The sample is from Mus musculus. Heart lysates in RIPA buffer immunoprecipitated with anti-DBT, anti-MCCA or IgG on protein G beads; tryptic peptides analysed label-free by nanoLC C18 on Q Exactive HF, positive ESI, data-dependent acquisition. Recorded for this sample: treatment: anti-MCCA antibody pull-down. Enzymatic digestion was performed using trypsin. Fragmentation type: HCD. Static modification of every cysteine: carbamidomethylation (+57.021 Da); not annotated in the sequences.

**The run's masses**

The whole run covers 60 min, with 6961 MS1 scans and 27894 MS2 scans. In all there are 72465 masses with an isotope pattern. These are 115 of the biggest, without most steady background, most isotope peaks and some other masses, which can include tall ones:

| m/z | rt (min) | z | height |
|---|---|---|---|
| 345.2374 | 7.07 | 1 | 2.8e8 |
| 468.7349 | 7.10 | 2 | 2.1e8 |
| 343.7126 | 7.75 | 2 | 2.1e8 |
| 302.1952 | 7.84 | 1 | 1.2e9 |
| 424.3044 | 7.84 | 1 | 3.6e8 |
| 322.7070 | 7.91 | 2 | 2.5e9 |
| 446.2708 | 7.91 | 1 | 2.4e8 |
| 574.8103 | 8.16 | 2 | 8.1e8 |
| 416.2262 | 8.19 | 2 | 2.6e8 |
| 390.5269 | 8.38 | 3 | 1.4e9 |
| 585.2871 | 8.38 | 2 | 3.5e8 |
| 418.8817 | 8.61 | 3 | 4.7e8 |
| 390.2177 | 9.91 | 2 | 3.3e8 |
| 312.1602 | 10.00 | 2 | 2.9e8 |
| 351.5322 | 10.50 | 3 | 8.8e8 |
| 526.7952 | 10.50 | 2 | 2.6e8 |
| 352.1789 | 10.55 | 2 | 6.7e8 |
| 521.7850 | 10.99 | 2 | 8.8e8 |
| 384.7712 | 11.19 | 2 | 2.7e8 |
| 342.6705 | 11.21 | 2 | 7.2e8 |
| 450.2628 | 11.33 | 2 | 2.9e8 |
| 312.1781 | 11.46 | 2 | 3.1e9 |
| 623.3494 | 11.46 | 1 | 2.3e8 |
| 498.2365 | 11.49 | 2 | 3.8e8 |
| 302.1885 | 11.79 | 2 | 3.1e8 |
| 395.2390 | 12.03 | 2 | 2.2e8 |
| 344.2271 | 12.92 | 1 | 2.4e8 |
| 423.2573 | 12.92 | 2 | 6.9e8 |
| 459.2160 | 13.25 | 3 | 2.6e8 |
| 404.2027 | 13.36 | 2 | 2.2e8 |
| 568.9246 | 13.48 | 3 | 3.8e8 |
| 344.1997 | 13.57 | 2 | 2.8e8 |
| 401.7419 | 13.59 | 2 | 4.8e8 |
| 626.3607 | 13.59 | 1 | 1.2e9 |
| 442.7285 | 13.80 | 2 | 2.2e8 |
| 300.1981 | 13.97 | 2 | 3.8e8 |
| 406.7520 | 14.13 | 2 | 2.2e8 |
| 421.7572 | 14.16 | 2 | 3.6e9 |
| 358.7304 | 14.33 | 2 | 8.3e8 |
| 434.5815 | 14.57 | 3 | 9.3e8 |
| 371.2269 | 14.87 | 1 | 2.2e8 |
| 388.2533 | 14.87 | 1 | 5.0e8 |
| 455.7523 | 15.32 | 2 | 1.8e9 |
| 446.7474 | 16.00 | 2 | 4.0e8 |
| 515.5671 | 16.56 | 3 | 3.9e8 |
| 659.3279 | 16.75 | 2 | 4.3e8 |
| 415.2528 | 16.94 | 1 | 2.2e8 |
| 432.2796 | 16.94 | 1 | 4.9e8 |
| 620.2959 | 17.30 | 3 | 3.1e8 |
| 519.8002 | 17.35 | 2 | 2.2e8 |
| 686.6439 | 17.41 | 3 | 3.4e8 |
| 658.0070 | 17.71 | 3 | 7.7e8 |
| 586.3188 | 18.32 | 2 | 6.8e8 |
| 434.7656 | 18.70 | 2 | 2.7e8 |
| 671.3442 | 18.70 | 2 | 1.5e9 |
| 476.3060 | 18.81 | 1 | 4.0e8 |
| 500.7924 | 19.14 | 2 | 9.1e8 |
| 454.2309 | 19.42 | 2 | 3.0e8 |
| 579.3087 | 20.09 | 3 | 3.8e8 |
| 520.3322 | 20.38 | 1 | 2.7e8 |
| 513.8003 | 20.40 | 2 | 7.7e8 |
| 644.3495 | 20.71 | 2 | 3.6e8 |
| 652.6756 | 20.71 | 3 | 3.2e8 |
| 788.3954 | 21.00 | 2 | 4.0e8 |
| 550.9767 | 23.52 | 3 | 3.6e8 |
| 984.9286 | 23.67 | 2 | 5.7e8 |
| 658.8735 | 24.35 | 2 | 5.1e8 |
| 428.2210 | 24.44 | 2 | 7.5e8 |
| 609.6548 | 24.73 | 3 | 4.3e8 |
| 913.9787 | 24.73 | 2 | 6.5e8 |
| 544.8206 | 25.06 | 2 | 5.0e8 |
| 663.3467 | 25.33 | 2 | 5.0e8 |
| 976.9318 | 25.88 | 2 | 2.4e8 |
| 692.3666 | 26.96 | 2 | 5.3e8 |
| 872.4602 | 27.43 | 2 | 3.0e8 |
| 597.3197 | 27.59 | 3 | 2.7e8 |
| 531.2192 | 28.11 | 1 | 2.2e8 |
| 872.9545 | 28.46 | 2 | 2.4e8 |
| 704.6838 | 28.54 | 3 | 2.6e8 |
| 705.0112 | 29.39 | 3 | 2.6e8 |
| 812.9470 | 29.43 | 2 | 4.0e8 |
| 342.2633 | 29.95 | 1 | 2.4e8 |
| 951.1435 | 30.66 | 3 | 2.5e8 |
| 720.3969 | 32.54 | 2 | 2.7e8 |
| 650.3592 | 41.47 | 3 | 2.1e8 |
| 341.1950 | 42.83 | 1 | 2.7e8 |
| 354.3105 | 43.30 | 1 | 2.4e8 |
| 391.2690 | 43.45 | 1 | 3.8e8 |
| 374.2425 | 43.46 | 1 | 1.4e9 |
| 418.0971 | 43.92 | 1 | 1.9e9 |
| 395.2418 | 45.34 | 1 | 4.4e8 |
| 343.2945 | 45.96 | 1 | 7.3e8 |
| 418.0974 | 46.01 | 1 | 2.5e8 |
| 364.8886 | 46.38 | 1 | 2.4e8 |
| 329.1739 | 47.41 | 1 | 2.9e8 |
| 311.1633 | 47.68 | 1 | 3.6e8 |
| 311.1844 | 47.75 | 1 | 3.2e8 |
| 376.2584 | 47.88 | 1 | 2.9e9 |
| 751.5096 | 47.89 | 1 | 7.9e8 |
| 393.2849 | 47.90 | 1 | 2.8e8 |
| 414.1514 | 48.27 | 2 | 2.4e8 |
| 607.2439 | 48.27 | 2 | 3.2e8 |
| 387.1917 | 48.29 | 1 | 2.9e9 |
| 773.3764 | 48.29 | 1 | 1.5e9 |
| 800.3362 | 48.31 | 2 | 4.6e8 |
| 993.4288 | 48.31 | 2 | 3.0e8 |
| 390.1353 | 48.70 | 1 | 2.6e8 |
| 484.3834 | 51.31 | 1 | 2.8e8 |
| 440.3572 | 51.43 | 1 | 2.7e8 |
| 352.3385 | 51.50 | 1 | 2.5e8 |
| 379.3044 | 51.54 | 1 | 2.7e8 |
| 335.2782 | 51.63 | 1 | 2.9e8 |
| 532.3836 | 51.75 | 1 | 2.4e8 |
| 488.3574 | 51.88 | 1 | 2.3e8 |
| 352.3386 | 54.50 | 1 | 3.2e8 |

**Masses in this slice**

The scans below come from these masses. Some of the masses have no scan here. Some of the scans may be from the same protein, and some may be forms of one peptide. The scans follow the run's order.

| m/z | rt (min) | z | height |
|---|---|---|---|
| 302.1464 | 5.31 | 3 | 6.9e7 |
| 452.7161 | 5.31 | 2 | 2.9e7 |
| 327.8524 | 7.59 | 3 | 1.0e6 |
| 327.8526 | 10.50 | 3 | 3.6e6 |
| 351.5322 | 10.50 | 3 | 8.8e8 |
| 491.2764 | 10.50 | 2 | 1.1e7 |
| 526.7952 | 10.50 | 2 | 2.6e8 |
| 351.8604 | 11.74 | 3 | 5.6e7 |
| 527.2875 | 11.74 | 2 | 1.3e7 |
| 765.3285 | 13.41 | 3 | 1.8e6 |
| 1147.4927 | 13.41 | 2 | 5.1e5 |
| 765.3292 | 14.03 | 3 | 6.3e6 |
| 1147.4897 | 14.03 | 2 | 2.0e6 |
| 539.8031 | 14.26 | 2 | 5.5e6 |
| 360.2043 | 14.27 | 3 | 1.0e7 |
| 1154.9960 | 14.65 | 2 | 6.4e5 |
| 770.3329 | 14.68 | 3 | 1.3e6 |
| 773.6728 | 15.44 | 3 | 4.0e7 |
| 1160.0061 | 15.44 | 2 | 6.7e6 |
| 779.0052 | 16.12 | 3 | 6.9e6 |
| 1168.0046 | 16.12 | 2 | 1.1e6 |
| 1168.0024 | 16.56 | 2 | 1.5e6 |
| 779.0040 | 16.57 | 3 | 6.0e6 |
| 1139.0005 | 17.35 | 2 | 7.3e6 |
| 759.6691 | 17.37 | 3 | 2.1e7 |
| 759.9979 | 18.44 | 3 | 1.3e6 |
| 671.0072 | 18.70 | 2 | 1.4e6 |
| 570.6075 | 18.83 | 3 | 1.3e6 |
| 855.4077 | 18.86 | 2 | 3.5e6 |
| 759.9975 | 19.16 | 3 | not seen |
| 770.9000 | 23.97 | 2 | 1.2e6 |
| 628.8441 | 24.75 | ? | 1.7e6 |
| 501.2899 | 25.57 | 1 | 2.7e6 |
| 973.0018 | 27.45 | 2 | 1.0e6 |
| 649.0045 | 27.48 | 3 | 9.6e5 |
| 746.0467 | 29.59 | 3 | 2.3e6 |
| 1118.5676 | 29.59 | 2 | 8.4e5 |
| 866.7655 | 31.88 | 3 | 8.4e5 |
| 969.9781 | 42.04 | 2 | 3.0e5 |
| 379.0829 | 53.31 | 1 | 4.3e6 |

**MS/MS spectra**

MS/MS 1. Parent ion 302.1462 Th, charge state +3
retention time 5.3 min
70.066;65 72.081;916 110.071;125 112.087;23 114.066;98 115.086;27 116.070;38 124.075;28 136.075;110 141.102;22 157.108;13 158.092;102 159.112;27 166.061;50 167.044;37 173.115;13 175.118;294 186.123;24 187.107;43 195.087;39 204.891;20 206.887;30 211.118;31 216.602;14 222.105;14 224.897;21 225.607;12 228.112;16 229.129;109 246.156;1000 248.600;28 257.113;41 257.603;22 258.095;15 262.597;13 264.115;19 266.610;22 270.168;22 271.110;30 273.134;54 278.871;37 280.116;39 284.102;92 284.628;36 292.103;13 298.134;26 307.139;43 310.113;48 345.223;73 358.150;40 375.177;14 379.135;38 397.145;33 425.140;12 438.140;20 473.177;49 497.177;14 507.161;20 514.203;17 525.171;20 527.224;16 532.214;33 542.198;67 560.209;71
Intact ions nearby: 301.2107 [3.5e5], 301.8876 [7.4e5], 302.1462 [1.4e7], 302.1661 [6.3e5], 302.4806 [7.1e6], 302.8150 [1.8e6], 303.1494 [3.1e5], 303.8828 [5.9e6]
Annotation:
175.118 y1 +R
246.156 y2 +A
345.223 y3 +V
173.115 y3++
358.150 b3 +YHG
473.177 b4 +D
560.209 b5 +S
157.108 y1-H2O
158.092 y1-NH3
229.129 y2-NH3
542.198 b5-H2O
273.134 a2
532.214 a5
159.112 int SV-CO
187.107 int SV
195.087 int HG
310.113 int HGD
397.145 int HGDS
72.081 imm V
110.071 imm H
112.087 imm R-NH3
136.075 imm Y
Potential peptides:
* YHGDSVAR (confidence 95%)
From: Methylcrotonoyl-CoA carboxylase beta chain, mitochondrial (Mccc2, Q3ULD5)

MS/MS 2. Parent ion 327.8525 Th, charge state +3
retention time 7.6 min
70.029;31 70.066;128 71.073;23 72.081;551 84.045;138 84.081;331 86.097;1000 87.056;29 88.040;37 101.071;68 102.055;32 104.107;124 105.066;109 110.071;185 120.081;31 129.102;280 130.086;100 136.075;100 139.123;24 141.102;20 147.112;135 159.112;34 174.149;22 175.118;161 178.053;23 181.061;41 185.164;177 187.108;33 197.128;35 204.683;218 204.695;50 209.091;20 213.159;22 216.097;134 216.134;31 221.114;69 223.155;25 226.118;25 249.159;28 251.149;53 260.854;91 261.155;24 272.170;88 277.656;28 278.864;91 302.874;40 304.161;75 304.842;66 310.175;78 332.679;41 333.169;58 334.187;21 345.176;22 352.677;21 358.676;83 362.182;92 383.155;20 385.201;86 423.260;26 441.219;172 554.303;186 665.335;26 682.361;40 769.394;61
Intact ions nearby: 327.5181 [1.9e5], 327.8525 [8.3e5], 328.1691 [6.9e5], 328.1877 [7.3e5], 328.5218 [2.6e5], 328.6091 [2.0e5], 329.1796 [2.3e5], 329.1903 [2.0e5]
Annotation:
175.118 y1 +R
304.161 y2 +E
441.219 y3 +H
221.114 y3++
554.303 y4 +L
277.656 y4++
682.361 y5 +Q
769.394 y6 +S
385.201 y6++
213.159 b2 +LV
665.335 y5-NH3
332.679 y5-H2O++
333.169 y5-NH3++
185.164 a2
159.112 int VS-CO
187.108 int VS
216.097 int SQ
223.155 int LH-CO
251.149 int LH
72.081 imm V
84.045 imm E-H2O
86.097 imm L/I
101.071 imm Q
102.055 imm E
110.071 imm H
Potential peptides:
* LVSQLHER (confidence 99%)
From: Methylcrotonoyl-CoA carboxylase beta chain, mitochondrial (Mccc2, Q3ULD5)

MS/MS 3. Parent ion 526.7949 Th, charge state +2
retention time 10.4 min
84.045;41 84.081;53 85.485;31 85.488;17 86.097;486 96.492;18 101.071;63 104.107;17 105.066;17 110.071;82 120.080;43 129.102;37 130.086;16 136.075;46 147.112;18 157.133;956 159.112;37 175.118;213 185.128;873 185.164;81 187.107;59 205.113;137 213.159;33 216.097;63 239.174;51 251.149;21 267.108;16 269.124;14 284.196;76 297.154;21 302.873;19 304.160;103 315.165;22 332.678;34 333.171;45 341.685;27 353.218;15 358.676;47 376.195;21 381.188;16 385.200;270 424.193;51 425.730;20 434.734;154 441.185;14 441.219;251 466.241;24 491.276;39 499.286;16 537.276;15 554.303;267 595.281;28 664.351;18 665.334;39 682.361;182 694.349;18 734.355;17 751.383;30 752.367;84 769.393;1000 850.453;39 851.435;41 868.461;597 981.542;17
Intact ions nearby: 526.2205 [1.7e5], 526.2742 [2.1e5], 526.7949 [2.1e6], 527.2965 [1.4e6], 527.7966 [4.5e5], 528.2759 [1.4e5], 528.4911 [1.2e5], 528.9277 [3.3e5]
Against scan 2, this peptide measures about 71.04 Da heavier. The peaks in common include that scan's y1, y2, y3, y4, y5, y6 and y6++. Shifted by that mass: that scan's b2 to 284.196 (b3 here).
Annotation:
175.118 y1 +R
304.160 y2 +E
441.219 y3 +H
554.303 y4 +L
682.361 y5 +Q
341.685 y5++
769.393 y6 +S
385.200 y6++
868.461 y7 +V
434.734 y7++
981.542 y8 +L
491.276 y8++
185.128 b2 +AL
284.196 b3 +V
499.286 b5 +SQ
424.193 y3-NH3
537.276 y4-NH3
664.351 y5-H2O
665.334 y5-NH3
332.678 y5-H2O++
333.171 y5-NH3++
751.383 y6-H2O
752.367 y6-NH3
376.195 y6-H2O++
850.453 y7-H2O
851.435 y7-NH3
425.730 y7-H2O++
353.218 b4-H2O
157.133 a2
159.112 int VS-CO
185.164 int LV-CO
187.107 int VS
213.159 int LV
216.097 int SQ
251.149 int LH
267.108 int HE
297.154 int VSQ-H2O
315.165 int VSQ
466.241 int SQLH
84.045 imm E-H2O
86.097 imm L/I
101.071 imm Q
110.071 imm H
Potential peptides:
* ALVSQLHER (confidence 99%)
From: Methylcrotonoyl-CoA carboxylase beta chain, mitochondrial (Mccc2, Q3ULD5)

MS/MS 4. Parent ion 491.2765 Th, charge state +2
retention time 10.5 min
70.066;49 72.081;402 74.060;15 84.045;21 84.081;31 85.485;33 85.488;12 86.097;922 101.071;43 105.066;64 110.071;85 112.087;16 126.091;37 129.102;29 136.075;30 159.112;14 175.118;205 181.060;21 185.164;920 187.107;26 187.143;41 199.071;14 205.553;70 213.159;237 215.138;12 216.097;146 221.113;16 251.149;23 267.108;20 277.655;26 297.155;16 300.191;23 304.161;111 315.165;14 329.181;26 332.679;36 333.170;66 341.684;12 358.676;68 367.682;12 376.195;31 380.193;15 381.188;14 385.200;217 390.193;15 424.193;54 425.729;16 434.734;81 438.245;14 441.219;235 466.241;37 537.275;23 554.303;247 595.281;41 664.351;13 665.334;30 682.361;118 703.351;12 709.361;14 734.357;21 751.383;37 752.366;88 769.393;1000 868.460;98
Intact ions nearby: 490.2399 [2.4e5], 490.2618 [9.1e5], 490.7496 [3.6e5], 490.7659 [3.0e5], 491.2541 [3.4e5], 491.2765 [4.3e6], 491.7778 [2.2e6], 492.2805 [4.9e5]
The same neutral mass as scan 2, at another charge, but 3 min later. Recurring here: scan 2's y1, y2, y3, y4, y4++, y5, y6 and y6++.
Annotation:
175.118 y1 +R
304.161 y2 +E
441.219 y3 +H
554.303 y4 +L
277.655 y4++
682.361 y5 +Q
341.684 y5++
769.393 y6 +S
385.200 y6++
868.460 y7 +V
434.734 y7++
213.159 b2 +LV
300.191 b3 +S
424.193 y3-NH3
537.275 y4-NH3
664.351 y5-H2O
665.334 y5-NH3
332.679 y5-H2O++
333.170 y5-NH3++
751.383 y6-H2O
752.366 y6-NH3
376.195 y6-H2O++
425.729 y7-H2O++
185.164 a2
159.112 int VS-CO
187.107 int VS
216.097 int SQ
251.149 int LH
267.108 int HE
297.155 int VSQ-H2O
315.165 int VSQ
329.181 int SQL
380.193 int LHE
466.241 int SQLH
72.081 imm V
84.045 imm E-H2O
86.097 imm L/I
101.071 imm Q
110.071 imm H
112.087 imm R-NH3
Potential peptides:
* LVSQLHER (confidence 99%)
From: Methylcrotonoyl-CoA carboxylase beta chain, mitochondrial (Mccc2, Q3ULD5)

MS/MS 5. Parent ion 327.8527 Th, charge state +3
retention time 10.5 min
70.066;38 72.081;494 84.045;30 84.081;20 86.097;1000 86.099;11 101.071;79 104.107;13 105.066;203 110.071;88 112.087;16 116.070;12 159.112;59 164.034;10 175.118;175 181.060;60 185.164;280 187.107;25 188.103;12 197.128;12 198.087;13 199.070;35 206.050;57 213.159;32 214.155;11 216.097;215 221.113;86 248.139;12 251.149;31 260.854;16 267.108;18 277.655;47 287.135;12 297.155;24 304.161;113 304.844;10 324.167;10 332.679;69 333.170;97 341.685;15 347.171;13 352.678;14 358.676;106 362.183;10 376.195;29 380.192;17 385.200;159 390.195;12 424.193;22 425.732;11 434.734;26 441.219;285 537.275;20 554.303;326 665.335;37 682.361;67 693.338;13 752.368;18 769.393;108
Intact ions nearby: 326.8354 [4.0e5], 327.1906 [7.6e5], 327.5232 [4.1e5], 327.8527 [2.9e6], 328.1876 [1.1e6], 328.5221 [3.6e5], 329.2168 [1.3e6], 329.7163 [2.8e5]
The same precursor as scan 2, but 3 min later. Shared peaks include that scan's y2, y3, y3++, y4, y4++, y5, y6 and y6++.
Annotation:
175.118 y1 +R
304.161 y2 +E
441.219 y3 +H
221.113 y3++
554.303 y4 +L
277.655 y4++
682.361 y5 +Q
341.685 y5++
769.393 y6 +S
385.200 y6++
434.734 y7++ +V
213.159 b2 +LV
287.135 y2-NH3
424.193 y3-NH3
537.275 y4-NH3
665.335 y5-NH3
332.679 y5-H2O++
333.170 y5-NH3++
752.368 y6-NH3
376.195 y6-H2O++
425.732 y7-H2O++
185.164 a2
159.112 int VS-CO
187.107 int VS
188.103 int SQ-CO
198.087 int SQ-H2O
216.097 int SQ
251.149 int LH
267.108 int HE
362.183 int LHE-H2O
380.192 int LHE
72.081 imm V
84.045 imm E-H2O
86.097 imm L/I
101.071 imm Q
110.071 imm H
112.087 imm R-NH3
Potential peptides:
* LVSQLHER (confidence 99%)
From: Methylcrotonoyl-CoA carboxylase beta chain, mitochondrial (Mccc2, Q3ULD5)

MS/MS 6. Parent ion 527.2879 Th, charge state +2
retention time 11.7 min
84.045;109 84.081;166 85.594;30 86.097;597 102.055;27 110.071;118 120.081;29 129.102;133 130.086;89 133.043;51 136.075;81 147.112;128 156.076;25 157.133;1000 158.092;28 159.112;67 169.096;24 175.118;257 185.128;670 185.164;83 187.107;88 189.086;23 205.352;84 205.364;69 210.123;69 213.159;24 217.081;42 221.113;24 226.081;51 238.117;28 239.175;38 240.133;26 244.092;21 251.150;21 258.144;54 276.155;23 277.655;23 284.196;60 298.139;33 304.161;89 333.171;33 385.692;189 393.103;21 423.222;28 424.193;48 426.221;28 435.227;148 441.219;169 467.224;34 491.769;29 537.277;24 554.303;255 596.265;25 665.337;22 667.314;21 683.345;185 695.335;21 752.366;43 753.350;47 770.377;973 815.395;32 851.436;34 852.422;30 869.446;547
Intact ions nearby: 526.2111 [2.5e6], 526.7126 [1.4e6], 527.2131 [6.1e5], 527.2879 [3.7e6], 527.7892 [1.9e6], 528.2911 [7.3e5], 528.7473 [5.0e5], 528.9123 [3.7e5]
Relative to scan 3, the neutral mass is about 0.99 Da heavier. Recurring here: scan 3's b2, b3, y1, y2, y3 and y4. Moved by the same mass, divided by the ion's charge: scan 3's y5 to 683.345, y6 to 770.377, y6++ to 385.692, y7 to 869.446, y7++ to 435.227.
Annotation:
175.118 y1 +R
304.161 y2 +E
441.219 y3 +H
554.303 y4 +L
277.655 y4++
683.345 y5 +Q(deam)
770.377 y6 +S
385.692 y6++
869.446 y7 +V
435.227 y7++
491.769 y8++ +L
185.128 b2 +AL
284.196 b3 +V
158.092 y1-NH3
424.193 y3-NH3
537.277 y4-NH3
665.337 y5-H2O
333.171 y5-H2O++
752.366 y6-H2O
753.350 y6-NH3
851.436 y7-H2O
852.422 y7-NH3
426.221 y7-H2O++
157.133 a2
159.112 int VS-CO
169.096 int VS-H2O
185.164 int LV-CO
187.107 int VS
189.086 int SQ(deam)-CO
213.159 int LV
217.081 int SQ(deam)
251.150 int LH
467.224 int SQ(deam)LH
84.045 imm E-H2O
86.097 imm L/I
102.055 imm E
110.071 imm H
Potential peptides:
* ALVSQ(deam)LHER (confidence 99%)
From: Methylcrotonoyl-CoA carboxylase beta chain, mitochondrial (Mccc2, Q3ULD5)

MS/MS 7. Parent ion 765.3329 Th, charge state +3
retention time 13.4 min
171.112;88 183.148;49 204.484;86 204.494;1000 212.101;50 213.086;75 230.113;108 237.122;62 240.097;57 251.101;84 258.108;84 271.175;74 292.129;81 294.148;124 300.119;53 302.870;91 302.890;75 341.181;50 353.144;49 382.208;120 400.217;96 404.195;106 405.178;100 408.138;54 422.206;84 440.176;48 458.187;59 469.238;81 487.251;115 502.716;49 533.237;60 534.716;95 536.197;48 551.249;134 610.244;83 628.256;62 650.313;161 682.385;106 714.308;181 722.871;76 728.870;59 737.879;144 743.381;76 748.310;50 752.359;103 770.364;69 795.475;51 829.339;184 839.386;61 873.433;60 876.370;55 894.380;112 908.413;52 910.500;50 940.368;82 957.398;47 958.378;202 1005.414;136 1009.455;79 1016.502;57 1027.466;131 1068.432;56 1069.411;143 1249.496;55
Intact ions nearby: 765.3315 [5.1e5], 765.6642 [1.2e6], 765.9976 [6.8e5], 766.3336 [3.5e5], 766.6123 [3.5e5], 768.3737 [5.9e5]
Annotation:
294.148 y2 +M(ox)K
422.206 y3 +Q
551.249 y4 +E
714.308 y5 +Y
829.339 y6 +N(deam)
958.378 y7 +E
1249.496 y9 +YQ
171.112 b2 +LG
400.217 b4 +TQ
770.364 b8
404.195 y3-H2O
405.178 y3-NH3
487.251 y4-CH4SO
533.237 y4-H2O
650.313 y5-CH4SO
894.380 y7-CH4SO
940.368 y7-H2O
1068.432 y8-H2O
1069.411 y8-NH3
534.716 y8-H2O++
382.208 b4-H2O
752.359 b8-H2O
839.386 b9-H2O
1027.466 b11-H2O
300.119 int PDS
408.138 int EN(deam)Y
458.187 int PDSAS
536.197 int YQEN(deam)
Potential peptides:
* LGTQPDSASSTYQEN(deam)YEQM(ox)K (confidence 99%)
From: Methylcrotonoyl-CoA carboxylase beta chain, mitochondrial (Mccc2, Q3ULD5)

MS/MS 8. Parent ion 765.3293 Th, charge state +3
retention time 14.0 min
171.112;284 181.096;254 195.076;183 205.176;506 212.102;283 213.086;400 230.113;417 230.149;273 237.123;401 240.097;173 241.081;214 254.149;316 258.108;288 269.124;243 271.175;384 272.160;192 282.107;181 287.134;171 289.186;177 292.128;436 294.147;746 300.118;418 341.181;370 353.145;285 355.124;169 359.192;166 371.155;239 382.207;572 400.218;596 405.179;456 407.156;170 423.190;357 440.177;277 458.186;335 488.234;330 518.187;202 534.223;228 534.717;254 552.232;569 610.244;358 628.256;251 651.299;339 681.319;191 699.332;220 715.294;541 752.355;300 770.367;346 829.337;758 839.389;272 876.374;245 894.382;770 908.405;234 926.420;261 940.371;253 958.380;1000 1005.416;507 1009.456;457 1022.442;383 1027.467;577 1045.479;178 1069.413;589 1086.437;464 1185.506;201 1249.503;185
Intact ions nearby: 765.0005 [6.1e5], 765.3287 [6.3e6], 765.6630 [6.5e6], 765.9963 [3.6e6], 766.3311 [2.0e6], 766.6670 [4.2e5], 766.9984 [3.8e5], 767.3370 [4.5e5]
Same precursor as scan 7. A modification may sit on another residue here, which would move the fragments between the two sites. The peaks in common include scan 7's b2, b4, b8, y2, y6, y7 and y9.
Annotation:
294.147 y2 +M(ox)K
423.190 y3 +Q(deam)
552.232 y4 +E
715.294 y5 +Y
829.337 y6 +N
958.380 y7 +E
1086.437 y8 +Q
1249.503 y9 +Y
171.112 b2 +LG
272.160 b3 +T
400.218 b4 +Q
699.332 b7 +PDS
770.367 b8 +A
1045.479 b11 +SST
230.149 y2-CH4SO
359.192 y3-CH4SO
405.179 y3-H2O
488.234 y4-CH4SO
534.223 y4-H2O
651.299 y5-CH4SO
894.382 y7-CH4SO
940.371 y7-H2O
1022.442 y8-CH4SO
1069.413 y8-NH3
534.717 y8-H2O++
1185.506 y9-CH4SO
254.149 b3-H2O
382.207 b4-H2O
681.319 b7-H2O
752.355 b8-H2O
839.389 b9-H2O
926.420 b10-H2O
1027.467 b11-H2O
212.102 int TQ-H2O
213.086 int PD
230.113 int TQ
240.097 int QE-H2O
258.108 int QE
269.124 int GTQ-H2O
282.107 int PDS-H2O
287.134 int GTQ
292.128 int YQ
300.118 int PDS
371.155 int PDSA
407.156 int ENY
458.186 int PDSAS
Potential peptides:
* LGTQPDSASSTYQENYEQ(deam)M(ox)K (confidence 99%)
From: Methylcrotonoyl-CoA carboxylase beta chain, mitochondrial (Mccc2, Q3ULD5)

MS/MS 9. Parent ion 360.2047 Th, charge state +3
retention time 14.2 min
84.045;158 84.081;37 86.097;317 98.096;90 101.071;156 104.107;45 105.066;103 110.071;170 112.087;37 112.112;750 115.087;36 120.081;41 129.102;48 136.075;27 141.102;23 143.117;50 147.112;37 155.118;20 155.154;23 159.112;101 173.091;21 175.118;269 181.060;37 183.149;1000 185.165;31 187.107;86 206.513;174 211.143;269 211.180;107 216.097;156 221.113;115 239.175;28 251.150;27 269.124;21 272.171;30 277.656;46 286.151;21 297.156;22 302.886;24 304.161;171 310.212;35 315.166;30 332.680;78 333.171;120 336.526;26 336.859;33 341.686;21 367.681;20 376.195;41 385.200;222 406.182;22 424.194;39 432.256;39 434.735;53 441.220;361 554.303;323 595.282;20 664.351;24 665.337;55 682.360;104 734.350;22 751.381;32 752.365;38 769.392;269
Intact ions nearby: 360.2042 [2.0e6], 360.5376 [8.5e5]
Compared with scan 3, the neutral mass is about 26.02 Da heavier. The peaks in common include that scan's y2, y3, y4, y5, y5++, y6, y6++ and y7++. Moved by the same mass: that scan's b2 to 211.143, b3 to 310.212.
Annotation:
175.118 y1 +R
304.161 y2 +E
441.220 y3 +H
221.113 y3++
554.303 y4 +L
277.656 y4++
682.360 y5 +Q
341.686 y5++
769.392 y6 +S
385.200 y6++
434.735 y7++ +V
211.143 b2 +(+26)-AL
310.212 b3 +V
286.151 y2-H2O
424.194 y3-NH3
664.351 y5-H2O
665.337 y5-NH3
332.680 y5-H2O++
333.171 y5-NH3++
751.381 y6-H2O
752.365 y6-NH3
376.195 y6-H2O++
183.149 a2
159.112 int VS-CO
187.107 int VS
216.097 int SQ
251.150 int LH
297.156 int VSQ-H2O
315.166 int VSQ
84.045 imm E-H2O
86.097 imm L/I
101.071 imm Q
110.071 imm H
112.087 imm R-NH3
Potential peptides:
* (+26)-ALVSQLHER (confidence 85%)
From: Methylcrotonoyl-CoA carboxylase beta chain, mitochondrial (Mccc2, Q3ULD5)

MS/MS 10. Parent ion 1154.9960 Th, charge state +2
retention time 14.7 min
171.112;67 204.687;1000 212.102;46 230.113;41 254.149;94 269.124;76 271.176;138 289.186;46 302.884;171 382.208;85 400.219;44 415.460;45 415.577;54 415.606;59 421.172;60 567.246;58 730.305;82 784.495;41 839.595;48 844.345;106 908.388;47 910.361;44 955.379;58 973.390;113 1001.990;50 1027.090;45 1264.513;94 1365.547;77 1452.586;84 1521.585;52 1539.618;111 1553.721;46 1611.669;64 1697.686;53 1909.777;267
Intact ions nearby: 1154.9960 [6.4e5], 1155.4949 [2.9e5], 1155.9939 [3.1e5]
Against scan 7, this peptide measures about 15.00 Da heavier. The peaks in common include scan 7's b2 and b4. Shifted by that mass: scan 7's y6 to 844.345, y7 to 973.390, y9 to 1264.513.
Annotation:
567.246 y4
730.305 y5 +Y
844.345 y6 +N
973.390 y7 +E
1264.513 y9 +YQ
1365.547 y10 +T
1452.586 y11 +S
1539.618 y12 +S
1697.686 y14 +SA
1909.777 y16 +PD
955.379 y16++
171.112 b2 +LG
400.219 b4 +TQ
421.172 y3-NH3
254.149 b3-H2O
382.208 b4-H2O
212.102 int TQ-H2O
230.113 int TQ
Potential peptides:
* LGTQPDSASSTYQENYEQM(diox)K (confidence 85%)
From: Methylcrotonoyl-CoA carboxylase beta chain, mitochondrial (Mccc2, Q3ULD5)

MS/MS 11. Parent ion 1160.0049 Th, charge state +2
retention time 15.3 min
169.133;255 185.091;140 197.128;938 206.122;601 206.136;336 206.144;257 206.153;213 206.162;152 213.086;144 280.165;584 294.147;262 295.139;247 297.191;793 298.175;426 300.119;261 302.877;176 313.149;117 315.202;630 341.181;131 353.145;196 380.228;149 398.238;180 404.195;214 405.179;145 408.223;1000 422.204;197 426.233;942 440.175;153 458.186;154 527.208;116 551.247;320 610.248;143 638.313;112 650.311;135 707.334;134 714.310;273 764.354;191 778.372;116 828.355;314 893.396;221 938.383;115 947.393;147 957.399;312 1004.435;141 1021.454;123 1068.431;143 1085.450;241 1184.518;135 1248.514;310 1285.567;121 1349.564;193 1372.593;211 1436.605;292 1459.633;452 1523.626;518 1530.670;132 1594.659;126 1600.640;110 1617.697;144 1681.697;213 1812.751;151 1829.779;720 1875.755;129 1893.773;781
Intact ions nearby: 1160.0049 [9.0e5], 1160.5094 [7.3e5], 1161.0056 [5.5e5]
Against scan 7, the neutral mass is about 25.02 Da heavier. The peaks in common include that scan's y2, y3, y4 and y5.
Annotation:
294.147 y2 +M(ox)K
422.204 y3 +Q
551.247 y4 +E
714.310 y5 +Y
828.355 y6 +N
957.399 y7 +E
1085.450 y8 +Q
1248.514 y9 +Y
1349.564 y10 +T
1436.605 y11 +S
1523.626 y12 +S
1594.659 y13 +A
1681.697 y14 +S
1893.773 y16 +PD
947.393 y16++
197.128 b2 +(+26)-LG
298.175 b3 +T
426.233 b4 +Q
638.313 b6 +PD
404.195 y3-H2O
405.179 y3-NH3
650.311 y5-CH4SO
764.354 y6-CH4SO
893.396 y7-CH4SO
1021.454 y8-CH4SO
1068.431 y8-NH3
1184.518 y9-CH4SO
1285.567 y10-CH4SO
1372.593 y11-CH4SO
1459.633 y12-CH4SO
1530.670 y13-CH4SO
1617.697 y14-CH4SO
1829.779 y16-CH4SO
1875.755 y16-H2O
938.383 y16-H2O++
280.165 b3-H2O
408.223 b4-H2O
707.334 b7-H2O
778.372 b8-H2O
169.133 a2
398.238 a4
185.091 int PD-CO
213.086 int PD
300.119 int PDS
458.186 int PDSAS
Potential peptides:
* (+26)-LGTQPDSASSTYQENYEQM(ox)K (confidence 90%)
From: Methylcrotonoyl-CoA carboxylase beta chain, mitochondrial (Mccc2, Q3ULD5)

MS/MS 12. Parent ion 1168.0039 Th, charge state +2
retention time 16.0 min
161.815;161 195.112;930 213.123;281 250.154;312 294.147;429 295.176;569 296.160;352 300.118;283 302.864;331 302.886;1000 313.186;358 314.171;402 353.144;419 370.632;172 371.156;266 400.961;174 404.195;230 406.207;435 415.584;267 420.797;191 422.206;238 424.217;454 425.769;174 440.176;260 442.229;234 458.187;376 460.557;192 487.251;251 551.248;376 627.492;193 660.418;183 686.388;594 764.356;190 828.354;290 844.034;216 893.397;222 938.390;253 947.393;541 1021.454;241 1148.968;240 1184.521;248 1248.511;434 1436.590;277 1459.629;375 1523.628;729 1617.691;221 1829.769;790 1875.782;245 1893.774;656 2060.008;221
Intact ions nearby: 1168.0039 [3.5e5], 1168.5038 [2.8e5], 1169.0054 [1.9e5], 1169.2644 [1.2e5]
Relative to scan 11, this peptide measures about 16.00 Da heavier. Shared peaks include that scan's y3, y4, y6, y9, y11, y12, y16 and y16++. Moved by the same mass: scan 11's b2 to 213.123, b3 to 314.171, b4 to 442.229.
Annotation:
294.147 y2 +M(ox)K
422.206 y3 +Q
551.248 y4 +E
828.354 y6 +NY
1248.511 y9 +YQE
1436.590 y11 +ST
1523.628 y12 +S
1893.774 y16
947.393 y16++
213.123 b2 +(ac)-LG
314.171 b3 +T
442.229 b4 +Q
404.195 y3-H2O
487.251 y4-CH4SO
764.356 y6-CH4SO
893.397 y7-CH4SO
1021.454 y8-CH4SO
1184.521 y9-CH4SO
1459.629 y12-CH4SO
1617.691 y14-CH4SO
1829.769 y16-CH4SO
1875.782 y16-H2O
938.390 y16-H2O++
195.112 b2-H2O
296.160 b3-H2O
424.217 b4-H2O
300.118 int PDS
371.156 int PDSA
458.187 int PDSAS
Potential peptides:
* (ac)-LGTQPDSASSTYQENYEQM(ox)K (confidence 90%)
From: Methylcrotonoyl-CoA carboxylase beta chain, mitochondrial (Mccc2, Q3ULD5)

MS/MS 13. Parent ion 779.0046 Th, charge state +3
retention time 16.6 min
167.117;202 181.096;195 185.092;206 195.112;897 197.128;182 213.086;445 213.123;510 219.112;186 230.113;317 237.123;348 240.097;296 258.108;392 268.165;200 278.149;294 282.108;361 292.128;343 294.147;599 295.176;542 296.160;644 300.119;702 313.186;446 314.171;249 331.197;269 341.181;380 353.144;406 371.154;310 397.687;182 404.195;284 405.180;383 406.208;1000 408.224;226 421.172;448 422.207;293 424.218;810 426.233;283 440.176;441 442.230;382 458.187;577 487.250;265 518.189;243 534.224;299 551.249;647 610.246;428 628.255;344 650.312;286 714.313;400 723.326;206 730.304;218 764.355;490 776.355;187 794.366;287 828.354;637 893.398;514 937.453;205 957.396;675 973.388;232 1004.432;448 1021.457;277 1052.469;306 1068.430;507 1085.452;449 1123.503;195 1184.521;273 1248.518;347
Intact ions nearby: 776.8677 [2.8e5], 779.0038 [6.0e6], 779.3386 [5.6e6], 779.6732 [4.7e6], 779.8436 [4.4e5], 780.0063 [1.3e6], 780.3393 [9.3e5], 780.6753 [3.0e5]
Same neutral mass as scan 12, in a different charge state. Recurring here: scan 12's b2, b3, b4, y2, y3, y4, y6 and y9.
Annotation:
294.147 y2 +M(ox)K
422.207 y3 +Q
551.249 y4 +E
714.313 y5 +Y
828.354 y6 +N
957.396 y7 +E
1085.452 y8 +Q
1248.518 y9 +Y
213.123 b2 +(ac)-LG
314.171 b3 +T
442.230 b4 +Q
404.195 y3-H2O
405.180 y3-NH3
487.250 y4-CH4SO
534.224 y4-NH3
650.312 y5-CH4SO
764.355 y6-CH4SO
893.398 y7-CH4SO
1021.457 y8-CH4SO
1068.430 y8-NH3
1184.521 y9-CH4SO
195.112 b2-H2O
296.160 b3-H2O
424.218 b4-H2O
723.326 b7-H2O
794.366 b8-H2O
282.108 int PDS-H2O
300.119 int PDS
371.154 int PDSA
421.172 int YQE
458.187 int PDSAS
Potential peptides:
* (ac)-LGTQPDSASSTYQENYEQM(ox)K (confidence 90%)
From: Methylcrotonoyl-CoA carboxylase beta chain, mitochondrial (Mccc2, Q3ULD5)

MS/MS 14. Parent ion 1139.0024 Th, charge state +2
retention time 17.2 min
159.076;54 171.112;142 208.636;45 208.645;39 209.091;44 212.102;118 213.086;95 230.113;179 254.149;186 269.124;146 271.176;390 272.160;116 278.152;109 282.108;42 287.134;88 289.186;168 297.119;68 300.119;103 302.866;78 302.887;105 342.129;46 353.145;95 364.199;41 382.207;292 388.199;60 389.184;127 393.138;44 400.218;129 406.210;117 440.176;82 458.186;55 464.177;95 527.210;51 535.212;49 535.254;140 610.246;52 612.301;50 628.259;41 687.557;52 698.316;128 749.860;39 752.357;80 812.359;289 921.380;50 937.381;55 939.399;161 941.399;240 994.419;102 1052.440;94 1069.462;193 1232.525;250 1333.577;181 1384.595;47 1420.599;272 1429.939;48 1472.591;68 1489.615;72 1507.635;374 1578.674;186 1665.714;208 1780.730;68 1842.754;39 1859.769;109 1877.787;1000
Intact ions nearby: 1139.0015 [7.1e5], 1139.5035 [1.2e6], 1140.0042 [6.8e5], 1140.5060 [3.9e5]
Relative to scan 10, the neutral mass is about 31.99 Da lighter. The peaks in common include that scan's b2 and b4. Moved by the same mass: scan 10's y4 to 535.254, y5 to 698.316, y6 to 812.359, y7 to 941.399, y9 to 1232.525.
Annotation:
278.152 y2 +MK
406.210 y3 +Q
535.254 y4 +E
698.316 y5 +Y
812.359 y6 +N
941.399 y7 +E
1069.462 y8 +Q
1232.525 y9 +Y
1333.577 y10 +T
1420.599 y11 +S
1507.635 y12 +S
1578.674 y13 +A
1665.714 y14 +S
1780.730 y15 +D
1877.787 y16 +P
939.399 y16++
171.112 b2 +LG
272.160 b3 +T
400.218 b4 +Q
612.301 b6 +PD
388.199 y3-H2O
389.184 y3-NH3
1052.440 y8-NH3
1489.615 y12-H2O
1859.769 y16-H2O
994.419 y17-H2O++
254.149 b3-H2O
382.207 b4-H2O
752.357 b8-H2O
159.076 int GT
212.102 int TQ-H2O
213.086 int PD
230.113 int TQ
269.124 int GTQ-H2O
282.108 int PDS-H2O
287.134 int GTQ
300.119 int PDS
458.186 int PDSAS
535.212 int YQEN
Potential peptides:
* LGTQPDSASSTYQENYEQMK (confidence 99%)
From: Methylcrotonoyl-CoA carboxylase beta chain, mitochondrial (Mccc2, Q3ULD5)

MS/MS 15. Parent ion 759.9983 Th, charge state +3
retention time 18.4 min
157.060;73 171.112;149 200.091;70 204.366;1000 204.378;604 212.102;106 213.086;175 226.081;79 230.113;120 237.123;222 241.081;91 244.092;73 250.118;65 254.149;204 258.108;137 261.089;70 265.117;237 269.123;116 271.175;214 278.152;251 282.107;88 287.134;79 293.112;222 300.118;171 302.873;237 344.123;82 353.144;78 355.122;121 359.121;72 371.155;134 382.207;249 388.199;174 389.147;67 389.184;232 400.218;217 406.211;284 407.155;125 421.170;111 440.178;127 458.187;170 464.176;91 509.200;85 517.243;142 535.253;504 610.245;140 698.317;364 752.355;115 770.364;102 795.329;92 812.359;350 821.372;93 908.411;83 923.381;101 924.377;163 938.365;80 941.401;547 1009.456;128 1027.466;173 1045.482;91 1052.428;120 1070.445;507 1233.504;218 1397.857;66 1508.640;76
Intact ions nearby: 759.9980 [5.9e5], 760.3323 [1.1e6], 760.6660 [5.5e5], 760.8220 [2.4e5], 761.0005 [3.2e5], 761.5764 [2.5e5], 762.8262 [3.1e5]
Against scan 14, this peptide measures about 0.98 Da heavier. Shared peaks include scan 14's b2, b4, y2, y3, y4, y5, y6 and y7. Moved by the same mass: that scan's y8 to 1070.445, y9 to 1233.504.
Annotation:
278.152 y2 +MK
406.211 y3 +Q
535.253 y4 +E
698.317 y5 +Y
812.359 y6 +N
941.401 y7 +E
1070.445 y8 +Q(deam)
1233.504 y9 +Y
171.112 b2 +LG
400.218 b4 +TQ
770.364 b8
1045.482 b11 +SST
388.199 y3-H2O
389.184 y3-NH3
517.243 y4-H2O
795.329 y6-NH3
924.377 y7-NH3
1052.428 y8-H2O
254.149 b3-H2O
382.207 b4-H2O
752.355 b8-H2O
1027.466 b11-H2O
212.102 int TQ-H2O
213.086 int PD
226.081 int EN-H2O
230.113 int TQ
237.123 int TY-CO
244.092 int EN
258.108 int EQ
265.117 int TY
269.123 int GTQ-H2O
282.107 int PDS-H2O
287.134 int GTQ
293.112 int YQ(deam)
300.118 int PDS
371.155 int PDSA
389.147 int EQM
407.155 int ENY
421.170 int YEQ
458.187 int PDSAS
Potential peptides:
* LGTQPDSASSTYQ(deam)ENYEQMK (confidence 99%)
From: Methylcrotonoyl-CoA carboxylase beta chain, mitochondrial (Mccc2, Q3ULD5)

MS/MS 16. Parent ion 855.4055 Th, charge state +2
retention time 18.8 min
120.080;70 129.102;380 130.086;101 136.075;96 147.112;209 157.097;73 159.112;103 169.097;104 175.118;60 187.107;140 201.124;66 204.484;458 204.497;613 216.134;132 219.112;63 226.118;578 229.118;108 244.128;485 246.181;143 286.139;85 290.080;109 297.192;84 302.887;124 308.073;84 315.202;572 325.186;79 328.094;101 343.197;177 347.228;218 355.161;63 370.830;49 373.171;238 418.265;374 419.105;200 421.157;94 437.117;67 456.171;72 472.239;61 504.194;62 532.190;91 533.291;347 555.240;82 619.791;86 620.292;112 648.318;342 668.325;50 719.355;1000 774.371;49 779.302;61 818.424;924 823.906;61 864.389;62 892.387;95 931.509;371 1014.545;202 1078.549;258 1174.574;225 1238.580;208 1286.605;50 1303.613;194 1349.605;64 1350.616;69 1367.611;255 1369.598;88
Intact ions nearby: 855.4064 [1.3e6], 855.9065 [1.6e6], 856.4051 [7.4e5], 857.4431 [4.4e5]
Annotation:
147.112 y1 +K
246.181 y2 +V
347.228 y3 +T
418.265 y4 +A
533.291 y5 +D
648.318 y6 +N(deam)
719.355 y7 +A
818.424 y8 +V
931.509 y9 +I
1078.549 y10 +M(ox)
1238.580 y11 +C
619.791 y11++
1367.611 y12 +E
187.107 b2 +VS
244.128 b3 +G
343.197 b4 +V
472.239 b5 +E
779.302 b7 +CM(ox)
892.387 b8 +I
129.102 y1-H2O
130.086 y1-NH3
1014.545 y10-CH4SO
1174.574 y11-CH4SO
1303.613 y12-CH4SO
1349.605 y12-H2O
169.097 b2-H2O
226.118 b3-H2O
325.186 b4-H2O
159.112 a2
216.134 a3
315.202 a4
864.389 a8
157.097 int GV
201.124 int TV
229.118 int VE
286.139 int GVE
290.080 int EC
308.073 int CM(ox)
373.171 int SGVE
419.105 int ECM(ox)-H2O
421.157 int CM(ox)I
437.117 int ECM(ox)
620.292 y11++ M+1
1350.616 y12-H2O M+1
Potential peptides:
* VSGVECM(ox)IVAN(deam)DATVK (confidence 99%)
From: Methylcrotonoyl-CoA carboxylase beta chain, mitochondrial (Mccc2, Q3ULD5)

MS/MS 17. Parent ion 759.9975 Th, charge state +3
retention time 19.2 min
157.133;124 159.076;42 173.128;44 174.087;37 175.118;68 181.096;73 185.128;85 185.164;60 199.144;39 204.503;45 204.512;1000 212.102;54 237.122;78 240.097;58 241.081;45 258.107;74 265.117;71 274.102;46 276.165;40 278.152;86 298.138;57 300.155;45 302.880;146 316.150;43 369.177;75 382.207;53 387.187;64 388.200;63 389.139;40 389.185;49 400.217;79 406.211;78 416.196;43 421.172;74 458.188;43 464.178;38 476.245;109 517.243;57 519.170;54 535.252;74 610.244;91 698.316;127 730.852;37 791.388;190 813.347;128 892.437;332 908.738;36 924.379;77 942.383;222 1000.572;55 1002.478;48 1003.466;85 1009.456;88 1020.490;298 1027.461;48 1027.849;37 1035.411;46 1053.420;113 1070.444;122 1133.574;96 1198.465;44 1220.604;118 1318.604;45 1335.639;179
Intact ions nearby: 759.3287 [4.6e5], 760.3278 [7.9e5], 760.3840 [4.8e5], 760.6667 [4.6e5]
Same precursor as scan 15. A modification may sit on another residue here, which would move the fragments between the two sites. Shared peaks include that scan's b4, y2, y3, y4, y5 and y8.
Annotation:
278.152 y2 +MK
406.211 y3 +Q
535.252 y4 +E
698.316 y5 +Y
813.347 y6 +N(deam)
942.383 y7 +E
1070.444 y8 +Q
400.217 b4
388.200 y3-H2O
389.185 y3-NH3
517.243 y4-H2O
924.379 y7-H2O
1053.420 y8-NH3
382.207 b4-H2O
1027.461 b11-H2O
274.102 int DSA
421.172 int YQE
458.188 int PDSAS
Potential peptides:
* LGTQPDSASSTYQEN(deam)YEQMK (confidence 90%)
From: Methylcrotonoyl-CoA carboxylase beta chain, mitochondrial (Mccc2, Q3ULD5)

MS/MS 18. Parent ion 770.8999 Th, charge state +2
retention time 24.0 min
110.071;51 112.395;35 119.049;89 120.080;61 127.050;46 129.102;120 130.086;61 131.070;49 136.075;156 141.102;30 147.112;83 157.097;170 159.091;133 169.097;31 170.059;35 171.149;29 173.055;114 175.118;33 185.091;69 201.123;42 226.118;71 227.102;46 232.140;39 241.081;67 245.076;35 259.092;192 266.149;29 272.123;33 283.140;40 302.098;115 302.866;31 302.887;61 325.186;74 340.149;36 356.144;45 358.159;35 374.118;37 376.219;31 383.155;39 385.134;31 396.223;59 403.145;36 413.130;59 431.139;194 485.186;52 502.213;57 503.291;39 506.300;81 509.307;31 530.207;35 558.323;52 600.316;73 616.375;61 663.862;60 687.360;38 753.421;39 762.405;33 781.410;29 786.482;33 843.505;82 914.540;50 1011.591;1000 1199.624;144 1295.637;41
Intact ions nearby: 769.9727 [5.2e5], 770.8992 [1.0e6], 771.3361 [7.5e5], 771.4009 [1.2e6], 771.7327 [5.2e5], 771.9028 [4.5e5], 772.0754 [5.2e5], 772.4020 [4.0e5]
Annotation:
175.118 y1 +R
232.140 y2 +G
503.291 y5 +TGI
616.375 y6 +I
786.482 y8 +GI
843.505 y9 +G
914.540 y10 +A
1011.591 y11 +P
506.300 y11++
173.055 b2 +GD
302.098 b3 +E
431.139 b4 +E
530.207 b5 +V
413.130 b4-H2O
403.145 a4
502.213 a5
226.118 int PAG
283.140 int PAGG
325.186 int VPAG
340.149 int EEV-H2O
358.159 int EEV
374.118 int DEE
396.223 int PAGGI
509.307 int PAGGII
Potential peptides:
* GDEEVPAGGIITGIGR (confidence 99%)
From: Methylcrotonoyl-CoA carboxylase beta chain, mitochondrial (Mccc2, Q3ULD5)

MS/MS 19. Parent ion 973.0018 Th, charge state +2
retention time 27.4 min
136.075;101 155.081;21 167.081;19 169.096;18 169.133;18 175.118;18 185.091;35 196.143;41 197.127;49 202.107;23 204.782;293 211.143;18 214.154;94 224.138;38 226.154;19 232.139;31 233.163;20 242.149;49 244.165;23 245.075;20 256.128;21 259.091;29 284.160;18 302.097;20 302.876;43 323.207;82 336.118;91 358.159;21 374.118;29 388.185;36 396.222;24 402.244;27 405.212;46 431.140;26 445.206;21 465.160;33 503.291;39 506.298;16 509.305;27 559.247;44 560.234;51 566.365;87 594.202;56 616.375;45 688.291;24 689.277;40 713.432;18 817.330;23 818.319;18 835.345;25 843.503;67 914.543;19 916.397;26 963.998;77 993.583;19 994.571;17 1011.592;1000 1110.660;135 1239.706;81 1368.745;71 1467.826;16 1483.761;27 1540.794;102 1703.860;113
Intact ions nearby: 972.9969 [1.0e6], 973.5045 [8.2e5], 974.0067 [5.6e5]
Against scan 18, the neutral mass is about 404.20 Da heavier. Shared peaks include scan 18's y1, y2, y5, y6, y9, y10, y11 and y11++. Moved by the same mass: scan 18's b4 to 835.345 (b7 here).
Annotation:
175.118 y1 +R
232.139 y2 +G
402.244 y4 +GI
503.291 y5 +T
616.375 y6 +I
843.503 y9 +GGI
914.543 y10 +A
1011.592 y11 +P
506.298 y11++
1110.660 y12 +V
1239.706 y13 +E
1368.745 y14 +E
1483.761 y15 +D
1540.794 y16 +G
1703.860 y17 +Y
242.149 b2 +QL
405.212 b3 +Y
835.345 b7
993.583 y11-H2O
994.571 y11-NH3
224.138 b2-H2O
388.185 b3-NH3
445.206 b4-NH3
559.247 b5-H2O
560.234 b5-NH3
688.291 b6-H2O
689.277 b6-NH3
817.330 b7-H2O
818.319 b7-NH3
916.397 b8-H2O
214.154 a2
963.998 precursor-H2O++
169.096 int PA
169.133 int VP-CO
197.127 int VP
245.075 int DE
259.091 int EE
302.097 int GDE
336.118 int YGD
358.159 int EEV
374.118 int DEE
396.222 int PAGGI
431.140 int GDEE
465.160 int YGDE
509.305 int PAGGII
136.075 imm Y
Potential peptides:
* QLYGDEEVPAGGIITGIGR (confidence 99%)
From: Methylcrotonoyl-CoA carboxylase beta chain, mitochondrial (Mccc2, Q3ULD5)

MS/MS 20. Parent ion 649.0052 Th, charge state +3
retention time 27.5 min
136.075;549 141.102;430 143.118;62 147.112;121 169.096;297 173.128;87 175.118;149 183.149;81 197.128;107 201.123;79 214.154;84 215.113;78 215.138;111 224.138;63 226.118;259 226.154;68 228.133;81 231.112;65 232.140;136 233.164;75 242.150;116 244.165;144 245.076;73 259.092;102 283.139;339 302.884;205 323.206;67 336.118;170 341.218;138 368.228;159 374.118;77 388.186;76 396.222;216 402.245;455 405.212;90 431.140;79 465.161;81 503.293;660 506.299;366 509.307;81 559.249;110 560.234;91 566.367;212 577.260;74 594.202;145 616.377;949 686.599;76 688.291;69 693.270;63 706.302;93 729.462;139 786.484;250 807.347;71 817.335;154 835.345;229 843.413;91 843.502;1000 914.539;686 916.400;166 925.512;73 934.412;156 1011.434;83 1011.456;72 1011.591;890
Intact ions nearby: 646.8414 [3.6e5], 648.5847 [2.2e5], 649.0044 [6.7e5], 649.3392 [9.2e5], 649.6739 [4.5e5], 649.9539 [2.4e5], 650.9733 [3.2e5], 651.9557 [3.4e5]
The same neutral mass as scan 19, at another charge and at about the same time. Recurring here: that scan's y2, y4, y5, y6, y9, y10, y11 and y11++.
Annotation:
175.118 y1 +R
232.140 y2 +G
402.245 y4 +GI
503.293 y5 +T
616.377 y6 +I
729.462 y7 +I
786.484 y8 +G
843.502 y9 +G
914.539 y10 +A
1011.591 y11 +P
506.299 y11++
242.150 b2 +QL
405.212 b3 +Y
577.260 b5 +GD
706.302 b6 +E
835.345 b7 +E
934.412 b8 +V
215.113 y2-NH3
224.138 b2-H2O
388.186 b3-NH3
559.249 b5-H2O
560.234 b5-NH3
688.291 b6-H2O
817.335 b7-H2O
916.400 b8-H2O
214.154 a2
807.347 a7
141.102 int PA-CO
169.096 int PA
197.128 int VP
215.138 int IT
226.118 int PAG
228.133 int GGI
245.076 int DE
259.092 int EE
283.139 int PAGG
336.118 int YGD
341.218 int GGII
374.118 int DEE
396.222 int PAGGI
431.140 int GDEE
465.161 int YGDE
509.307 int PAGGII
136.075 imm Y
Potential peptides:
* QLYGDEEVPAGGIITGIGR (confidence 99%)
From: Methylcrotonoyl-CoA carboxylase beta chain, mitochondrial (Mccc2, Q3ULD5)

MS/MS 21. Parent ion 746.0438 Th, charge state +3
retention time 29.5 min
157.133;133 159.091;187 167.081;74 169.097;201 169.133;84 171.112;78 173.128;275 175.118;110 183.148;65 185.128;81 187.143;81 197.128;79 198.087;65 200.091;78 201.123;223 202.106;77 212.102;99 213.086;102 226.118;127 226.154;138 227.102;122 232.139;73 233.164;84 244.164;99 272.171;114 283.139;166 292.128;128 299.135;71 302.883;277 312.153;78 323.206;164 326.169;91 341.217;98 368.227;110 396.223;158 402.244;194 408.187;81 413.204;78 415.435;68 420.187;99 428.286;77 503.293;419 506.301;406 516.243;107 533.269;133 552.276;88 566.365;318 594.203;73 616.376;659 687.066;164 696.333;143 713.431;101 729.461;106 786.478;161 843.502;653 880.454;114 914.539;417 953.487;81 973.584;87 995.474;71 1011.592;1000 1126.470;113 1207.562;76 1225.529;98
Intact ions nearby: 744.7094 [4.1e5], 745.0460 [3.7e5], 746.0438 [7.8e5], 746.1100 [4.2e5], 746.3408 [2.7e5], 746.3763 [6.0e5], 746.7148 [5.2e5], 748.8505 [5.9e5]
Relative to scan 20, this peptide measures about 291.12 Da heavier. The peaks in common include scan 20's y5, y6, y7, y8, y9, y10, y11 and y11++. Moved by the same mass: scan 20's b2 to 533.269 (b5 here), b3 to 696.333 (b6 here), b7 to 1126.470 (b10 here), b8 to 1225.529 (b11 here).
Annotation:
175.118 y1 +R
232.139 y2 +G
402.244 y4 +GI
503.293 y5 +T
616.376 y6 +I
729.461 y7 +I
786.478 y8 +G
843.502 y9 +G
914.539 y10 +A
1011.592 y11 +P
506.301 y11++
292.128 b3 +AGY
420.187 b4 +Q
533.269 b5 +L
696.333 b6 +Y
1126.470 b10
1225.529 b11 +V
516.243 b5-NH3
169.097 int PA
169.133 int VP-CO
171.112 int GI
197.128 int VP
226.118 int PAG
283.139 int PAGG
326.169 int EVP
341.217 int GGII
396.223 int PAGGI
Potential peptides:
* AGYQLYGDEEVPAGGIITGIGR (confidence 99%)
From: Methylcrotonoyl-CoA carboxylase beta chain, mitochondrial (Mccc2, Q3ULD5)

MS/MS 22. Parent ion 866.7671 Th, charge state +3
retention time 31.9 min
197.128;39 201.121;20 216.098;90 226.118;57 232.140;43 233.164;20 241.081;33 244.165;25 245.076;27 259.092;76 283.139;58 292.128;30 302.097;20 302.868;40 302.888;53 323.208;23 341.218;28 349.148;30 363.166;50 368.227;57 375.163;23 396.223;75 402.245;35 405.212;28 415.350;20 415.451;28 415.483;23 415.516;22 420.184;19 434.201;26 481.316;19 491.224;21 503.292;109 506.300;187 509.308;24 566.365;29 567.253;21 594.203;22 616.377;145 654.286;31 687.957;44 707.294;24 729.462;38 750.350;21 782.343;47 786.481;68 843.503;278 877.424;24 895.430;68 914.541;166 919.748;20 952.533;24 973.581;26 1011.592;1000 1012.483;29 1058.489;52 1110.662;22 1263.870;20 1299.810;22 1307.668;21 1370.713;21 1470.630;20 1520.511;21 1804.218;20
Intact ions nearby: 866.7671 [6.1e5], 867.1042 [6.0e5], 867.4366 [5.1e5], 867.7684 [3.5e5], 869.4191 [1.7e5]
Compared with scan 21, this peptide measures about 362.17 Da heavier. Recurring here: that scan's y5, y6, y7, y8, y9, y10, y11 and y11++. Shifted by that mass: that scan's b3 to 654.286 (b6 here), b4 to 782.343 (b7 here), b5 to 895.430 (b8 here), b6 to 1058.489 (b9 here).
Annotation:
232.140 y2 +GR
402.245 y4 +GI
503.292 y5 +T
616.377 y6 +I
729.462 y7 +I
786.481 y8 +G
843.503 y9 +G
914.541 y10 +A
1011.592 y11 +P
506.300 y11++
1110.662 y12 +V
216.098 b2 +SQ
363.166 b3 +F
434.201 b4 +A
491.224 b5 +G
654.286 b6 +Y
782.343 b7 +Q
895.430 b8 +L
1058.489 b9 +Y
877.424 b8-H2O
197.128 int VP
226.118 int PAG
241.081 int EE-H2O
245.076 int DE
259.092 int EE
283.139 int PAGG
292.128 int YQ
302.097 int GDE
341.218 int GGII
349.148 int GYQ
396.223 int PAGGI
405.212 int YQL
420.184 int AGYQ
509.308 int PAGGII
Potential peptides:
* SQFAGYQLYGDEEVPAGGIITGIGR (confidence 99%)
From: Methylcrotonoyl-CoA carboxylase beta chain, mitochondrial (Mccc2, Q3ULD5)

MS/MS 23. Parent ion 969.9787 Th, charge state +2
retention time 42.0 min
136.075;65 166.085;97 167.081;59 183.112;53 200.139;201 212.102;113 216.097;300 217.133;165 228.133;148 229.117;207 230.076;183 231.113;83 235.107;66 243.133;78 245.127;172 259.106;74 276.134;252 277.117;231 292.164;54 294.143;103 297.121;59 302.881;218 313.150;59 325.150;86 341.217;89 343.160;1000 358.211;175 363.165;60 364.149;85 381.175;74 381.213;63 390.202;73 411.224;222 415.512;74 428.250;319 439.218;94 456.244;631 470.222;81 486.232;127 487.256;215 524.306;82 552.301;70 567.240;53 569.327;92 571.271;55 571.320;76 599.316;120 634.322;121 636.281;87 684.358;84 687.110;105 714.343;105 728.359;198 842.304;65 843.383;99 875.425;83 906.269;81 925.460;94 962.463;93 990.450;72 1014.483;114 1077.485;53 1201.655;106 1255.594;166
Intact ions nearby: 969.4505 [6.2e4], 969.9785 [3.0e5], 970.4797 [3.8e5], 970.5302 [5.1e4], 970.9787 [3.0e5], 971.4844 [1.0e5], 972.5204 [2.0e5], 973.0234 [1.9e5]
Annotation:
166.085 y1 +F
294.143 y2 +Q
381.175 y3 +S
1014.483 y8
1255.594 y11 +PGS
229.117 b2 +ID
343.160 b3 +N
456.244 b4 +L
569.327 b5 +I
684.358 b6 +D
925.460 b9 +PGS
276.134 y2-H2O
277.117 y2-NH3
363.165 y3-H2O
364.149 y3-NH3
325.150 b3-H2O
439.218 b4-NH3
552.301 b5-NH3
428.250 a4
341.217 int NLI
358.211 int PFL
390.202 int FLE
486.232 int PGSPF
487.256 int PFLE
599.316 int PGSPFL
634.322 int PFLEF
Potential peptides:
* IDNLIDPGSPFLEFSQF (confidence 99%)
From: Methylcrotonoyl-CoA carboxylase beta chain, mitochondrial (Mccc2, Q3ULD5)

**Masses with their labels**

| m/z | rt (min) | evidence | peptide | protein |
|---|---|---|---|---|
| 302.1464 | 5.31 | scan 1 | YHGDSVAR | Mccc2 |
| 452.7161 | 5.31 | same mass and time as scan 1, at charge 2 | YHGDSVAR | Mccc2 |
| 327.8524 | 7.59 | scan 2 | LVSQLHER | Mccc2 |
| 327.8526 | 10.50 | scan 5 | LVSQLHER | Mccc2 |
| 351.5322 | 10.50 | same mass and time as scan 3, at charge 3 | ALVSQLHER | Mccc2 |
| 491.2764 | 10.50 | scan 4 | LVSQLHER | Mccc2 |
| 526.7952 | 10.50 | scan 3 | ALVSQLHER | Mccc2 |
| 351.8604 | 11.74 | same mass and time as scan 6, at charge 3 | ALVSQ(deam)LHER | Mccc2 |
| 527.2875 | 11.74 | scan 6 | ALVSQ(deam)LHER | Mccc2 |
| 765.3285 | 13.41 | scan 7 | LGTQPDSASSTYQEN(deam)YEQM(ox)K | Mccc2 |
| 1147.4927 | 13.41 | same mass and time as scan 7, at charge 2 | LGTQPDSASSTYQEN(deam)YEQM(ox)K | Mccc2 |
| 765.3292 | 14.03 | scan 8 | LGTQPDSASSTYQENYEQ(deam)M(ox)K | Mccc2 |
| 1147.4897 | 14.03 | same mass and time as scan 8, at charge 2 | LGTQPDSASSTYQENYEQ(deam)M(ox)K | Mccc2 |
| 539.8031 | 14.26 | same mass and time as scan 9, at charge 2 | (+26)-ALVSQLHER | Mccc2 |
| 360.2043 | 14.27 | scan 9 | (+26)-ALVSQLHER | Mccc2 |
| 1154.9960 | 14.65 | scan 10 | LGTQPDSASSTYQENYEQM(diox)K | Mccc2 |
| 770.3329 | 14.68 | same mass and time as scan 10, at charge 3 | LGTQPDSASSTYQENYEQM(diox)K | Mccc2 |
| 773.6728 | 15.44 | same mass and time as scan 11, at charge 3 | (+26)-LGTQPDSASSTYQENYEQM(ox)K | Mccc2 |
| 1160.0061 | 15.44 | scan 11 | (+26)-LGTQPDSASSTYQENYEQM(ox)K | Mccc2 |
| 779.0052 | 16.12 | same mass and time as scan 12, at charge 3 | (ac)-LGTQPDSASSTYQENYEQM(ox)K | Mccc2 |
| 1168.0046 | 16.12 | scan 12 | (ac)-LGTQPDSASSTYQENYEQM(ox)K | Mccc2 |
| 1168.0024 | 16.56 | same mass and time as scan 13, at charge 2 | (ac)-LGTQPDSASSTYQENYEQM(ox)K | Mccc2 |
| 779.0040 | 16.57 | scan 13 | (ac)-LGTQPDSASSTYQENYEQM(ox)K | Mccc2 |
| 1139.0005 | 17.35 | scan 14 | LGTQPDSASSTYQENYEQMK | Mccc2 |
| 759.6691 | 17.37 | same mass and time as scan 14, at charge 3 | LGTQPDSASSTYQENYEQMK | Mccc2 |
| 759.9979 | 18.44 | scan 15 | LGTQPDSASSTYQ(deam)ENYEQMK | Mccc2 |
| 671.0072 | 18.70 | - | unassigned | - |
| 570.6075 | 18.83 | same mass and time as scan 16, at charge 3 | VSGVECM(ox)IVAN(deam)DATVK | Mccc2 |
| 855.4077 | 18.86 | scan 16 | VSGVECM(ox)IVAN(deam)DATVK | Mccc2 |
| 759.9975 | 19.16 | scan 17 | LGTQPDSASSTYQEN(deam)YEQMK | Mccc2 |
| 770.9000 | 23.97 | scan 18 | GDEEVPAGGIITGIGR | Mccc2 |
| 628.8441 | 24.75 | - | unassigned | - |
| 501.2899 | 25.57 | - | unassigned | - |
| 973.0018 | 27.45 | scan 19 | QLYGDEEVPAGGIITGIGR | Mccc2 |
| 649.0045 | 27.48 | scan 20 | QLYGDEEVPAGGIITGIGR | Mccc2 |
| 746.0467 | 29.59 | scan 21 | AGYQLYGDEEVPAGGIITGIGR | Mccc2 |
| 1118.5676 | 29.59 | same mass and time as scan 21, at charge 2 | AGYQLYGDEEVPAGGIITGIGR | Mccc2 |
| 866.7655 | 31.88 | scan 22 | SQFAGYQLYGDEEVPAGGIITGIGR | Mccc2 |
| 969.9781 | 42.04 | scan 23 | IDNLIDPGSPFLEFSQF | Mccc2 |
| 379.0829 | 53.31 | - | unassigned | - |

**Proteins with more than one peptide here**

- Scans 1, 2, 3, 4, 5, 6, 7, 8, 9, 10, 11, 12, 13, 14, 15, 16, 17, 18, 19, 20, 21, 22 and 23: 10 peptides of Methylcrotonoyl-CoA carboxylase beta chain, mitochondrial (Mccc2, Q3ULD5). These scans cover residues 23-59 and 87-141 of its 563 residues.